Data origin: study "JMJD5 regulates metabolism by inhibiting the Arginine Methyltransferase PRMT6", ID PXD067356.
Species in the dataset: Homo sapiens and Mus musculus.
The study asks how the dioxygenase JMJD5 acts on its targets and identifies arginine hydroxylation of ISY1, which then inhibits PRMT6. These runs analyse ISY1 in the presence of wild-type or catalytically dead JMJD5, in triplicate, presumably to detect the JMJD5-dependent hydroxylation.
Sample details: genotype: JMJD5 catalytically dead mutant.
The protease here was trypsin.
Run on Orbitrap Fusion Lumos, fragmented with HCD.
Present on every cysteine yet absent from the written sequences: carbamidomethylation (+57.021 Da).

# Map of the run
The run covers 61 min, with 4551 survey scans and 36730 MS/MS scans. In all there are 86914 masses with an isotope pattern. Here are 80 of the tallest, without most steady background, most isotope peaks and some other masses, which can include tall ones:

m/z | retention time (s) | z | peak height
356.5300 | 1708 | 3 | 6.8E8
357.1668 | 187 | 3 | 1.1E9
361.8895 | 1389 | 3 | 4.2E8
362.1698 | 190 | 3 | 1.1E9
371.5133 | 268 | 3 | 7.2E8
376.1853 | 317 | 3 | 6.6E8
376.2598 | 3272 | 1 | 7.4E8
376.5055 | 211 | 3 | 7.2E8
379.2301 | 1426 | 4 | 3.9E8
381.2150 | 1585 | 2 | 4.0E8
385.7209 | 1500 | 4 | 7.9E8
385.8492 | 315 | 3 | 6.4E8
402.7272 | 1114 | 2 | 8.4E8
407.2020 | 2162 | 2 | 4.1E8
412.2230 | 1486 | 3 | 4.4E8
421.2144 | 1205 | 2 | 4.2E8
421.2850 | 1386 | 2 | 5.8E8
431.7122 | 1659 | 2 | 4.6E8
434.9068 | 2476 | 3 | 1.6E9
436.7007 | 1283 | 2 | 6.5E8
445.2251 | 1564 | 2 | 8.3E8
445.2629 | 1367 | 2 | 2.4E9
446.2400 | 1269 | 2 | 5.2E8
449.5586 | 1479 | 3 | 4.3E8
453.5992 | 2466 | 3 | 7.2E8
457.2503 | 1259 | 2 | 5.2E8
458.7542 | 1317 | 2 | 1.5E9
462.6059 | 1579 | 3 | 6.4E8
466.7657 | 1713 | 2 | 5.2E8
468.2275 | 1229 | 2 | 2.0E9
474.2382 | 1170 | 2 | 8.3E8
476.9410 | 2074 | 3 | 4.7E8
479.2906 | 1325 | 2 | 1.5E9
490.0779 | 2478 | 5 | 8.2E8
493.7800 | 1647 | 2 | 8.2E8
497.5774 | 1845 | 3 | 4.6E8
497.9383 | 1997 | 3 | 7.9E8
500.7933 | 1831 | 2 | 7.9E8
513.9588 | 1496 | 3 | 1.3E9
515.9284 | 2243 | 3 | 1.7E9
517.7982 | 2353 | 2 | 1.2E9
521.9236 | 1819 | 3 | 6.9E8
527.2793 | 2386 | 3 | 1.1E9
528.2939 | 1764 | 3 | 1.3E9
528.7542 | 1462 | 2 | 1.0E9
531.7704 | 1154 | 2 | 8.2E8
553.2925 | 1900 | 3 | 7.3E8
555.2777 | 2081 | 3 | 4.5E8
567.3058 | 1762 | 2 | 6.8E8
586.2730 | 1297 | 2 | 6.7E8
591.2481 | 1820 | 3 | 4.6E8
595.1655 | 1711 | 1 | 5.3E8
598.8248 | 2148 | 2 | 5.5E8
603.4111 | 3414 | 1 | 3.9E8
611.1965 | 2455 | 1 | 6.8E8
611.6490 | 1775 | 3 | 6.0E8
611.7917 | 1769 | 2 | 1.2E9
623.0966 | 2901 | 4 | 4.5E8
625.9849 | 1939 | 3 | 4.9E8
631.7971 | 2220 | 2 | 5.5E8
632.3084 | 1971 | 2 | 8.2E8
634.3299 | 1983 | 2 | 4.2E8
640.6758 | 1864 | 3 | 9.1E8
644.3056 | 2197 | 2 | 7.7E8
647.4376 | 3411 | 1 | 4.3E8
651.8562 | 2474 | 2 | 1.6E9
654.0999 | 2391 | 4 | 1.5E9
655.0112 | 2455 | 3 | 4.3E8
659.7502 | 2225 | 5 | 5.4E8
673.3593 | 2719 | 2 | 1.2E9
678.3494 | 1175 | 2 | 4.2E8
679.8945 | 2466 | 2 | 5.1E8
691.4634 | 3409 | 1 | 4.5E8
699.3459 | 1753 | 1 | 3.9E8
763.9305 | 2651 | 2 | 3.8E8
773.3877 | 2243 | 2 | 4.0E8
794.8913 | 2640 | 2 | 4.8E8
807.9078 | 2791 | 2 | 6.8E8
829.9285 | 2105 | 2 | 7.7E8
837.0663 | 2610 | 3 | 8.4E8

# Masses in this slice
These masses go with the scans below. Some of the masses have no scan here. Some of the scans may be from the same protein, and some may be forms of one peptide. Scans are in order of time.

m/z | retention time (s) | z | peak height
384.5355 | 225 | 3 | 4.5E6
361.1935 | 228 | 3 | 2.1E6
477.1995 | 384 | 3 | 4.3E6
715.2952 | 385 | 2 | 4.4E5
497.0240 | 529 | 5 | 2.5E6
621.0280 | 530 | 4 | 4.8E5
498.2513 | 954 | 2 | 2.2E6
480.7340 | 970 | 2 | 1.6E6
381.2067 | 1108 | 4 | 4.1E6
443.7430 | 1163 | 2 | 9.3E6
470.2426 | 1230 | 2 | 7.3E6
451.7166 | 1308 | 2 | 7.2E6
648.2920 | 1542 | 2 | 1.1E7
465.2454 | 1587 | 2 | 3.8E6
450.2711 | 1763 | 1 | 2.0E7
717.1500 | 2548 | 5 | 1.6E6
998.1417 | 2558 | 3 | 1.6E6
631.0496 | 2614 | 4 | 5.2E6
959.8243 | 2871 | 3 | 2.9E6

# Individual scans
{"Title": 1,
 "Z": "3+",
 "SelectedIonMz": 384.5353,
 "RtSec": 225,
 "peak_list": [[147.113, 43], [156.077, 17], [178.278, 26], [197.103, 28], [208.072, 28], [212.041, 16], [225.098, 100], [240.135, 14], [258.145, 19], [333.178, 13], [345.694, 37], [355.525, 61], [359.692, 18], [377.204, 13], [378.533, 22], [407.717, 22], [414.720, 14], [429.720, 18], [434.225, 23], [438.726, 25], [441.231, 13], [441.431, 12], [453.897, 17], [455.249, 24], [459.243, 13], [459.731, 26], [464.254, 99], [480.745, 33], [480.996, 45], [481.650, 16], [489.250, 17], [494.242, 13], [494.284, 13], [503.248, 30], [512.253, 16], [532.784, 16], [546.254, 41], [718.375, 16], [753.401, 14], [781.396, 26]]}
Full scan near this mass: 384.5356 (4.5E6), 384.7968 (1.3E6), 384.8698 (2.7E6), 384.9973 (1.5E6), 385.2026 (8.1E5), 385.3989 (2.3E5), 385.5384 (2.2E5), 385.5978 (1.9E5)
Fragment matches: y1 +K 147.113; y3 +GE 333.178; y4 +T 434.225; y7++ +RTH 414.720; y8++ +V 464.254; y9++ +H 532.784; y9+++ 355.525; b2 +SH 225.098; b6 718.375; b6++ 359.692; b8++ +TG 438.726; b9++ +E 503.248; y2-H2O 258.145; y8-H2O++ 455.249; b8-H2O++ 429.720; b9-H2O++ 494.242; a2 197.103; parent-H2O+++ 378.533; int(HVRT) 494.284
Ranked matches:
1) SHVRTHTGEK	0.99

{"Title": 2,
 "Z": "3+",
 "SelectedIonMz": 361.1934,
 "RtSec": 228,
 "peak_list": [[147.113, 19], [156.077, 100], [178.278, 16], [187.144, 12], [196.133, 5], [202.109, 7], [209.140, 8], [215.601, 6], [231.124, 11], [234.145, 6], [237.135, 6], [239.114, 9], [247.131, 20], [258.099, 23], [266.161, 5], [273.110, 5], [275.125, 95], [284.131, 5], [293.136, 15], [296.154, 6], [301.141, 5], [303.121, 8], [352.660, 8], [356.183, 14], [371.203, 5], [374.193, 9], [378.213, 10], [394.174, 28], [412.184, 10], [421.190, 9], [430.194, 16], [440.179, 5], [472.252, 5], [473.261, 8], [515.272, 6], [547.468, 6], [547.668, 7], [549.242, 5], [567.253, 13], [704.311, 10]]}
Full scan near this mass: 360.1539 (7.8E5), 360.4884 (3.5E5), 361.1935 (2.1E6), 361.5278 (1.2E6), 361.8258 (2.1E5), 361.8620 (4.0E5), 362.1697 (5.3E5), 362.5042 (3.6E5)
Fragment matches: y1 +K 147.113; y2 +S 234.145; y3 +H 371.203; y4 +T 472.252; b2 +HH 275.125; b3 +V 374.193; b4 +V 473.261; b4++ 237.135; y5-H2O++ 296.154; a2 247.131
Ranked matches:
1) HHVVHTHSK	0.99

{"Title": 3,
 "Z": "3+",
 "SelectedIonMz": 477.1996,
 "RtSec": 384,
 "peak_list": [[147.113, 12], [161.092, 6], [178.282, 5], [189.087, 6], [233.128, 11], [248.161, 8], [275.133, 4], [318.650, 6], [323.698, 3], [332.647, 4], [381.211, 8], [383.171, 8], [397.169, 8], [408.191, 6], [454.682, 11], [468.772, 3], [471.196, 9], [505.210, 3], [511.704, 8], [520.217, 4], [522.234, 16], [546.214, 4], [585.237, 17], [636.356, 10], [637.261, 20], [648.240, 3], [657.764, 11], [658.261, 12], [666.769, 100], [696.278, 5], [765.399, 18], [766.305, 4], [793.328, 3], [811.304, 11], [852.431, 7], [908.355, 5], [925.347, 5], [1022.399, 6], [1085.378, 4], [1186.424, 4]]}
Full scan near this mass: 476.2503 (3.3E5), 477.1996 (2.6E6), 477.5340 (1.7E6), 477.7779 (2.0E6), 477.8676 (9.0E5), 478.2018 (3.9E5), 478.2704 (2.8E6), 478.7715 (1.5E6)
Fragment matches: y1 +K 147.113; y2 +T 248.161; y3 +C 408.191; y4 +N 522.234; y5 +D 637.261; y6 +E 766.305; y9++ +RCS 585.237; y10++ +Y 666.769; b5++ 332.647; b6 +E 793.328; b6++ 397.169; b7 +D 908.355; b7++ 454.682; b8 +N 1022.399; b8++ 511.704; y4-NH3 505.210; y10-H2O++ 657.764; y10-NH3++ 658.261; a2 233.128; parent-H2O+++ 471.196
Ranked matches:
1) PYRCSEDNCTK	0.99

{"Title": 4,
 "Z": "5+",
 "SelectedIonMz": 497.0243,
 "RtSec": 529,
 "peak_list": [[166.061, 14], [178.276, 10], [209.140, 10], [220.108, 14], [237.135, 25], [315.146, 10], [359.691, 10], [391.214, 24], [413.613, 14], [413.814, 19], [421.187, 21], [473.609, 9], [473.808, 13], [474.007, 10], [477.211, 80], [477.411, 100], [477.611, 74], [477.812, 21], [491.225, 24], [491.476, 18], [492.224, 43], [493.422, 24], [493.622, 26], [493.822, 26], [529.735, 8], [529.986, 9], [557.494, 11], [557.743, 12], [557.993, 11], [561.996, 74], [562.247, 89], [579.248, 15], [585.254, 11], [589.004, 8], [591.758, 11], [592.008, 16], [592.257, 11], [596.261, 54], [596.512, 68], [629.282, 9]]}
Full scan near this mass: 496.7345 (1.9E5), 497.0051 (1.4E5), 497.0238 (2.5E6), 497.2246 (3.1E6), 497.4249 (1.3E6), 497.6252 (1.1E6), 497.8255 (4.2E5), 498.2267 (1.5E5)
Fragment matches: y4 421.187; y5 +A 492.224; y6 +H 629.282; y6++ 315.146; y15+++ 579.248; y20^5 477.211; b2 +VH 237.135; a2 209.140; parent-H2O^5 493.422; parent-NH3^5 493.622; y20^5 isotope 477.411; y20^5 2nd isotope 477.611; y20^5 3rd isotope 477.812; parent-NH3^5 isotope 493.822
Ranked matches:
1) VHERSHTGDRPYQCEHAGCGK	0.90

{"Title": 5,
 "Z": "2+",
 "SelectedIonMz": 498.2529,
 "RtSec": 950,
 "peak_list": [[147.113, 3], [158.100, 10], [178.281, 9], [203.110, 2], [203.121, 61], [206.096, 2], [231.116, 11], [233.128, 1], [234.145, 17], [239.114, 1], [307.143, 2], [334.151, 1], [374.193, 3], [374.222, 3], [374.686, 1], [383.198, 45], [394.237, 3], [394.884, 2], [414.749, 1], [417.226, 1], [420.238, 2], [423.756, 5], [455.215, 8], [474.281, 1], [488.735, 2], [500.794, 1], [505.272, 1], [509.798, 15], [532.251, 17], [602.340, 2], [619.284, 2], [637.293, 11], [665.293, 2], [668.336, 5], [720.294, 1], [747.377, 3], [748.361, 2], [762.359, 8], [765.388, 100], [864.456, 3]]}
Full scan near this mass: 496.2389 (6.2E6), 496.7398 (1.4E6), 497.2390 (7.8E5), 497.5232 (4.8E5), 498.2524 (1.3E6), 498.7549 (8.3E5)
Fragment matches: y1 +K 147.113; y2 +S 234.145; y4 +RD 505.272; y5 +Y 668.336; y6 +P 765.388; y6++ 383.198; y7 +V 864.456; b2 +MV 231.116; b6 762.359; y6-H2O 747.377; y6-NH3 748.361; y6-H2O++ 374.193; y6-NH3++ 374.686; a2 203.121; int(PYR) 417.226; int(PYRD) 532.251; int(PYRDS) 619.284
Ranked matches:
1) MVPYRDSK	0.99

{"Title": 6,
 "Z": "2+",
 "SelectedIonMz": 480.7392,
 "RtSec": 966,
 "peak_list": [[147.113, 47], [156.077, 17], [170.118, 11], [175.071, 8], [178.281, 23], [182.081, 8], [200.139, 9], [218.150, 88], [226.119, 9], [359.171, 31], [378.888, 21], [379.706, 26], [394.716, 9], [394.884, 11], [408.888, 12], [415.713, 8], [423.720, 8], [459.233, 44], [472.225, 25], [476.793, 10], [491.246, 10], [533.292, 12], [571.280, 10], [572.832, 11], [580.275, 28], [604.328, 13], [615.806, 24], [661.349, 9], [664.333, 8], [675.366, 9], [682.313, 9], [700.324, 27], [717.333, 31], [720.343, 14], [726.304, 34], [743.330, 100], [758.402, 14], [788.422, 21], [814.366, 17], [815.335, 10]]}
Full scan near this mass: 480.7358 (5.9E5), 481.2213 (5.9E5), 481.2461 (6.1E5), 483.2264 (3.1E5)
Fragment matches: no assignments
Ranked matches: unassigned

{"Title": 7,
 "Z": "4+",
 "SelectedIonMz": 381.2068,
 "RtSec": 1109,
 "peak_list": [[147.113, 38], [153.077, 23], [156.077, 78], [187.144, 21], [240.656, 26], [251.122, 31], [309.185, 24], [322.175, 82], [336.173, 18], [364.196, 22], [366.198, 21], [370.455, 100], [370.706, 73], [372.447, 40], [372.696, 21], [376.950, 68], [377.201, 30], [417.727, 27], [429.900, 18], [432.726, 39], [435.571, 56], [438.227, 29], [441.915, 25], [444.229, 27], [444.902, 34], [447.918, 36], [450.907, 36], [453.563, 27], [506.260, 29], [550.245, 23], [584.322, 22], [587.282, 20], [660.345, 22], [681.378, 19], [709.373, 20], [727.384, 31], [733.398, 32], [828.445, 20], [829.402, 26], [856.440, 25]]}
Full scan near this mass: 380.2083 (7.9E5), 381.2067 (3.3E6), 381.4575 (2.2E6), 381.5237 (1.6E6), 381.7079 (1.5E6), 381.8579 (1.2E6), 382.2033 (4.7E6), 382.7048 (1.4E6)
Fragment matches: no assignments
Ranked matches: none found

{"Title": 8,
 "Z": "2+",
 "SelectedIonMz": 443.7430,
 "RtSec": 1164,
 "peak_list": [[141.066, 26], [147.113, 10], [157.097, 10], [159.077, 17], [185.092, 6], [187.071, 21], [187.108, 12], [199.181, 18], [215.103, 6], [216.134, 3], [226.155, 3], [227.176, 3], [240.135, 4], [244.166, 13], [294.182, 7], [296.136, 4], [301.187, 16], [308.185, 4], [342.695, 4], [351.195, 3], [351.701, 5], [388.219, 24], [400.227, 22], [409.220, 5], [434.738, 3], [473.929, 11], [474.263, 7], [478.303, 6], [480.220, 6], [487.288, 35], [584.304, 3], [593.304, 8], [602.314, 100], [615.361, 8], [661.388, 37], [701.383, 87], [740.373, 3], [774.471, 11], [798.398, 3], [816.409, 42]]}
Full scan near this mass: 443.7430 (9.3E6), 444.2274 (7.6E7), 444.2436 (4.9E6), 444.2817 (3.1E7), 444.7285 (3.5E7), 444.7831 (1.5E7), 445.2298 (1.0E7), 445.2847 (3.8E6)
Fragment matches: y1 +K 147.113; y2 +F 294.182; y4 +AI 478.303; y5 +H 615.361; y5++ 308.185; y6++ +S 351.701; y7++ +P 400.227; b2 +SP 185.092; b5 +SHA 480.220; b6 +I 593.304; b7 +F 740.373; y6-H2O++ 342.695; a2 157.097; parent-H2O++ 434.738
Ranked matches:
1) SPSHAIFK	0.99
Likely interfering peptide: ADVDVSGPK [z=2] - b2 187.071; y2 244.166; y3 301.187; y4 388.219; y5 487.288; y6 602.314; y7 701.383; y8 816.409

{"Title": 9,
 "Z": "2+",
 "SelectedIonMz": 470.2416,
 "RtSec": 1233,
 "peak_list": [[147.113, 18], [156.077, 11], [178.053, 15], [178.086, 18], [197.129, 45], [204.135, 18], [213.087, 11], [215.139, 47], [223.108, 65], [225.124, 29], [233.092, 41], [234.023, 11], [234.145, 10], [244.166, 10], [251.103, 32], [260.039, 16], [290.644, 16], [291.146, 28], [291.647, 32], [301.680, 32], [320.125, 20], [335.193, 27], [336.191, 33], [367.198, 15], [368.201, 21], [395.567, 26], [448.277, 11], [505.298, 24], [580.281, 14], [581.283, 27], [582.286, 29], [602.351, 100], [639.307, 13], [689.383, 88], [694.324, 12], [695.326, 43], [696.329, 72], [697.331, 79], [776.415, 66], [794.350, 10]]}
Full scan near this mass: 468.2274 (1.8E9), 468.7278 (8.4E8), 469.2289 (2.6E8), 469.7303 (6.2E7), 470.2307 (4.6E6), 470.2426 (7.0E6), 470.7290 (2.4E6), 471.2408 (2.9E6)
Fragment matches: y1 +K 147.113; y2 +S 234.145; y3 +T 335.193; y4 +L 448.277; y5 +G 505.298; y6 +P 602.351; y6++ 301.680; y7 +S 689.383; y8 +S 776.415; b2 +YS 251.103; y7-H2O++ 336.191; b2-H2O 233.092; b3-H2O 320.125; a2 223.108; int(LT-H2O) 197.129; int(LT) 215.139
Ranked matches:
1) YSSPGLTSK	0.99

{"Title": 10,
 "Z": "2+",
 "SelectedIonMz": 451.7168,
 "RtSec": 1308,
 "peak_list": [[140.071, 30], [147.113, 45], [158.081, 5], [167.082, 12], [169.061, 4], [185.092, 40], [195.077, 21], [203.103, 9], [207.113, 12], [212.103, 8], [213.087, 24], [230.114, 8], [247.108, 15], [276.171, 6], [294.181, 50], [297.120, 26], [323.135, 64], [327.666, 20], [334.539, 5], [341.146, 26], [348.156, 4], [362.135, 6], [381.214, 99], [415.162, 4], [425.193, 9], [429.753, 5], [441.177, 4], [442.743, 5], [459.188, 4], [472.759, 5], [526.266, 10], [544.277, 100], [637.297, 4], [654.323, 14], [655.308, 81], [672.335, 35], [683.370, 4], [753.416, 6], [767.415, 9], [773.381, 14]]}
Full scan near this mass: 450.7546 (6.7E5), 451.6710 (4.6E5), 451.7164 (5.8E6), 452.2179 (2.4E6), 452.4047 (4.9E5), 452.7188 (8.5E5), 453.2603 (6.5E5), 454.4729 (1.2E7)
Fragment matches: y1 +K 147.113; y2 +F 294.181; y3 +S 381.214; y4 +Y 544.277; y5 +Q 672.335; y6 +T 773.381; y2-H2O 276.171; y4-H2O 526.266; y5-H2O 654.323; y5-NH3 655.308; y5-H2O++ 327.666; b2-H2O 213.087; b3-H2O 341.146; a2 203.103; int(TQ-H2O) 212.103; int(TQ) 230.114
Ranked matches:
1) ETQYSFK	0.99

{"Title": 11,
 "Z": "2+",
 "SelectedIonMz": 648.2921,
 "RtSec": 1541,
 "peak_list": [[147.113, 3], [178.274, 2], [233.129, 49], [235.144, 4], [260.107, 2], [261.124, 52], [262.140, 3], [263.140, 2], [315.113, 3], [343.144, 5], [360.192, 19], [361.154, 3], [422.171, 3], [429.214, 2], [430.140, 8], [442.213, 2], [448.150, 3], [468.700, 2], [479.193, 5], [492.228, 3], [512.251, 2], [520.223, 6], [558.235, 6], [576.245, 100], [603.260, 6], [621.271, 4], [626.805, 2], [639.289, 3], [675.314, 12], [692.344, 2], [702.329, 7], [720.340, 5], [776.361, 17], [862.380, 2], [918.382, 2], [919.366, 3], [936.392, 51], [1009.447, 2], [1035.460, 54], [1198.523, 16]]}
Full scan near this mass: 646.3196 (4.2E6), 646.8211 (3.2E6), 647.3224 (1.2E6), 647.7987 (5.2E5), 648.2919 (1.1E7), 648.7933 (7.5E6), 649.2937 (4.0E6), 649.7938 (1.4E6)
Fragment matches: y1 +K 147.113; y2 +D 262.140; y3 +C 422.171; y4 +G 479.193; y5 +P 576.245; y6 +V 675.314; y7 +T 776.361; y8 +C 936.392; y8++ 468.700; y9 +V 1035.460; y10 +Y 1198.523; b2 +PY 261.124; b3 +V 360.192; b4 +C 520.223; b5 +T 621.271; b6 +V 720.340; y5-H2O 558.235; y8-H2O 918.382; y8-NH3 919.366; b5-H2O 603.260; b6-H2O 702.329; a2 233.129; a4 492.228; a6 692.344; parent-H2O++ 639.289; int(YV-CO) 235.144; int(VC) 260.107; int(YV) 263.140; int(PGC) 315.113; int(VCT-H2O) 343.144; int(VCT) 361.154; int(PGCD) 430.140
Ranked matches:
1) PYVCTVPGCDK	0.99

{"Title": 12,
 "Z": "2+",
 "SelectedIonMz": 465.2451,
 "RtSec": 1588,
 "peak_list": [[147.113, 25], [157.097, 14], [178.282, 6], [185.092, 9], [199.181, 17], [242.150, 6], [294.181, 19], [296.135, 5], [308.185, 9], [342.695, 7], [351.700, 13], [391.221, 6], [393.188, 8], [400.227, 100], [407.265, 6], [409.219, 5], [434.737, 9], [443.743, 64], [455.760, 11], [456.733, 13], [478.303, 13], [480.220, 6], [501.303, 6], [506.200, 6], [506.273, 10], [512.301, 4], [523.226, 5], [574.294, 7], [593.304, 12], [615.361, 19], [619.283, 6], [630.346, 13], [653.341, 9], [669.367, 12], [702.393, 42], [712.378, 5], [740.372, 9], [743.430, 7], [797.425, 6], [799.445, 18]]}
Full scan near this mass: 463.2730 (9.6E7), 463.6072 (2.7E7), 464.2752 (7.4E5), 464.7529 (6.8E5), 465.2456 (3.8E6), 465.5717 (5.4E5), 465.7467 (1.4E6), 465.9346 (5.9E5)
Against scan 8, this peptide measures about 43.00 Da heavier. Recurring here: scan 8's y1, y2, y4, y5, y5++, y6++ and y7++. Moved by the same mass: scan 8's b5 to 523.226.
Fragment matches: y1 +K 147.113; y2 +F 294.181; y3 +I 407.265; y4 +A 478.303; y5 +H 615.361; y5++ 308.185; y6 +S 702.393; y6++ 351.700; y7 +P 799.445; y7++ 400.227; b5 523.226; y6-H2O++ 342.695; y7-H2O++ 391.221; parent-NH3++ 456.733; int(PS-CO) 157.097; int(PS) 185.092; int(SHA) 296.135; int(PSHA) 393.188; int(SHAI) 409.219; int(PSHAI) 506.273; int(PSHAIF) 653.341
Ranked matches:
1) (carb)-SPSHAIFK	0.85

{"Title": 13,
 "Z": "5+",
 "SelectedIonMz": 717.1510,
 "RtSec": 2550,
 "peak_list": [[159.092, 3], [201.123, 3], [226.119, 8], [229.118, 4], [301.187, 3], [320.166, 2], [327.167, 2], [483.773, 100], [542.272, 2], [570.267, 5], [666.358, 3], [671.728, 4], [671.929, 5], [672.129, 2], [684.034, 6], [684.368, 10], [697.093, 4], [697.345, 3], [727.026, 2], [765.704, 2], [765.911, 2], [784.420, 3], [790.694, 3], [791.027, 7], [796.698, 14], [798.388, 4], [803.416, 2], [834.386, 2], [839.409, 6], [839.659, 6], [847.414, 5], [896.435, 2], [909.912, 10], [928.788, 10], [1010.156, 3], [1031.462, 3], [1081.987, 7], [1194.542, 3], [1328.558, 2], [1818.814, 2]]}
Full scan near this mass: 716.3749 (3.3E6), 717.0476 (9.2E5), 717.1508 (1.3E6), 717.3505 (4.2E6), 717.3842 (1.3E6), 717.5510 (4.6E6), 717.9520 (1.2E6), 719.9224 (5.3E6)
Fragment matches: y3 +GPK 301.187; y9++ 483.773; y19+++ 727.026; y22+++ +FVD 847.414; y23+++ +F 896.435; y24+++ +P 928.788; b2 +ID 229.118; b21+++ 834.386; a2 201.123; int(PQ) 226.119; int(PQT) 327.167; int(PQTGW) 570.267; int(PRVPSE) 666.358; imm. W 159.092
Ranked matches:
1) IDPQTGWPFFVDHNSRTTTWNDPRVPSEGPK	0.90

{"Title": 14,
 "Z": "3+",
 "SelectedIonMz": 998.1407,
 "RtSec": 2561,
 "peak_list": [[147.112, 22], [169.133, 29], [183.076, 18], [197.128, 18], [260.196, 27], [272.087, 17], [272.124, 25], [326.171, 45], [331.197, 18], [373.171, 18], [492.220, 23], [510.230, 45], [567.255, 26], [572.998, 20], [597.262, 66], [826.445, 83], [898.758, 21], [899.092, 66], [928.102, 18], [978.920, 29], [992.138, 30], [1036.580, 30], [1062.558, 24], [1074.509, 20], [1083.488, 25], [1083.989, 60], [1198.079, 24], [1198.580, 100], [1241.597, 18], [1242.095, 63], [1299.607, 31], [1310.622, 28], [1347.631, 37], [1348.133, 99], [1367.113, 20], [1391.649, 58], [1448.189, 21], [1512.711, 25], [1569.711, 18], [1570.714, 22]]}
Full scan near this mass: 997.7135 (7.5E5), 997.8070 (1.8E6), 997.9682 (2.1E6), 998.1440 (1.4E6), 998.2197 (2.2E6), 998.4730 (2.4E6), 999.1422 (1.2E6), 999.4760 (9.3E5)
Fragment matches: no assignments
Ranked matches: unidentified

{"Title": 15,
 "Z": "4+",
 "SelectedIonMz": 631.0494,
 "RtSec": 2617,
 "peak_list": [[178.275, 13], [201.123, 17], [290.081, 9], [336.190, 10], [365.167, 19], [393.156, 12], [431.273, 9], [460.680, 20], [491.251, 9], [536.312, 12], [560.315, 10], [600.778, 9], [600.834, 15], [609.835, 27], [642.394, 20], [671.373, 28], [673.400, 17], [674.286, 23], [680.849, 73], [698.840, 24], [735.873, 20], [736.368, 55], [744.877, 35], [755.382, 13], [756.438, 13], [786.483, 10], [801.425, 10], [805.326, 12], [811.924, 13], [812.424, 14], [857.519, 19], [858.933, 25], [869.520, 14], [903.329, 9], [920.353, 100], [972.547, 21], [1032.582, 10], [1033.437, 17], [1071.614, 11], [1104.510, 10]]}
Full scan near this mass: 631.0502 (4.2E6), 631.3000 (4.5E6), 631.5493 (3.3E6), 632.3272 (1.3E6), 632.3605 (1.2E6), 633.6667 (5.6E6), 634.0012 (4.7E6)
Fragment matches: y3 +RQK 431.273; y4 +E 560.315; y5 +L 673.400; y6 +L 786.483; y7 +A 857.519; y8 +D 972.547; y9 +V 1071.614; y9++ 536.312; y10++ +E 600.834; y11++ +C 680.849; y12++ +Q 744.877; y13++ +I 801.425; y14++ +D 858.933; b6 674.286; b7 +M 805.326; b8 +D 920.353; b8++ 460.680; b9 +I 1033.437; y12-H2O++ 735.873; y12-NH3++ 736.368; b8-NH3 903.329; int(CE) 290.081
Ranked matches:
1) SNDRNSMDIQCEVDALLERQK	0.99

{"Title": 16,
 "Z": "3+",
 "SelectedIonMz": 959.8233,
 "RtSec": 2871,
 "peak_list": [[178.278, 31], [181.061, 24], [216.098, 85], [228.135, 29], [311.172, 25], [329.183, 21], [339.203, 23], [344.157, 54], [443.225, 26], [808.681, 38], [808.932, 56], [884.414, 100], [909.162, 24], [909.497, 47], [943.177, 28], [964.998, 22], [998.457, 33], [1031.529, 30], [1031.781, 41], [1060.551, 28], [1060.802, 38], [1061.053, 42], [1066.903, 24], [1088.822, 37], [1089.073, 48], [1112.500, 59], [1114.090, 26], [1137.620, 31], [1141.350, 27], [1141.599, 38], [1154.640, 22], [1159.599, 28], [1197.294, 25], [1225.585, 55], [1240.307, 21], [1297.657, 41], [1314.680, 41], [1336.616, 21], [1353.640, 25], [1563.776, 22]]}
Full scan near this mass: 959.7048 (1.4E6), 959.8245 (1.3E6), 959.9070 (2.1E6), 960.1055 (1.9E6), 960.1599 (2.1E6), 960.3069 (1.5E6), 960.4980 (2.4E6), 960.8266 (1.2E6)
Fragment matches: y7 884.414; y8 +N 998.457; y9 +N 1112.500; y10 +L 1225.585; y11 +Q 1353.640; y13 +PL 1563.776; b2 +QS 216.098; b3 +I 329.183; b10 1154.640; b11 +C 1314.680; y11-NH3 1336.616; b3-H2O 311.172; b10-NH3 1137.620; b11-NH3 1297.657; int(LN) 228.135; int(PLQ) 339.203
Ranked matches:
1) QSILSVRLEQCPLQLNNPFNEYSK	0.90

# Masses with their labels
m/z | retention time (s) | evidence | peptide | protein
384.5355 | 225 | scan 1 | SHVRTHTGEK | ZNF143 (or a close relative)
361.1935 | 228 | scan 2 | HHVVHTHSK | ZNF143
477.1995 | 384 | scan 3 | PYRCSEDNCTK | ZNF143
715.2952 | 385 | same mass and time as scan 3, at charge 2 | PYRCSEDNCTK | ZNF143
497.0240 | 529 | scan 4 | VHERSHTGDRPYQCEHAGCGK | ZNF143
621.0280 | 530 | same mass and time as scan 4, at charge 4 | VHERSHTGDRPYQCEHAGCGK | ZNF143
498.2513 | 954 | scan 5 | MVPYRDSK | KIF23
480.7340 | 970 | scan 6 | not assigned | -
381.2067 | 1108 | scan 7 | not assigned | -
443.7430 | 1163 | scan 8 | SPSHAIFK | MAPKAP1
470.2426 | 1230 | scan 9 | YSSPGLTSK | MAPKAP1
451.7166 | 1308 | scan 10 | ETQYSFK | KIF23
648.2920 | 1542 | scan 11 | PYVCTVPGCDK | ZNF143
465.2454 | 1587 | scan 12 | (carb)-SPSHAIFK | MAPKAP1
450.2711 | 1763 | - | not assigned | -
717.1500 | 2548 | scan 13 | IDPQTGWPFFVDHNSRTTTWNDPRVPSEGPK | BAG3
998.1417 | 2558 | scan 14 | not assigned | -
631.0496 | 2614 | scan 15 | SNDRNSMDIQCEVDALLERQK | KIF23
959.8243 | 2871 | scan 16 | QSILSVRLEQCPLQLNNPFNEYSK | MAPKAP1

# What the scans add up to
- Scans 1, 2, 3, 4 and 11: 5 peptides of Zinc finger protein 143 (ZNF143, P52747). These scans cover residues 256-276, 286-306, 386-396 and 407-415 of its 638 residues. 1 of the peptides could also come from a close relative.
- Scans 5, 10 and 15: 3 peptides of Kinesin-like protein KIF23 (KIF23, Q02241). These scans cover residues 70-76, 155-175 and 385-392 of its 960 residues.
- Scans 8, 9, 12 and 16: 3 peptides of Target of rapamycin complex 2 subunit MAPKAP1 (MAPKAP1, Q9BPZ7). These scans cover residues 139-162, 268-276 and 447-454 of its 522 residues.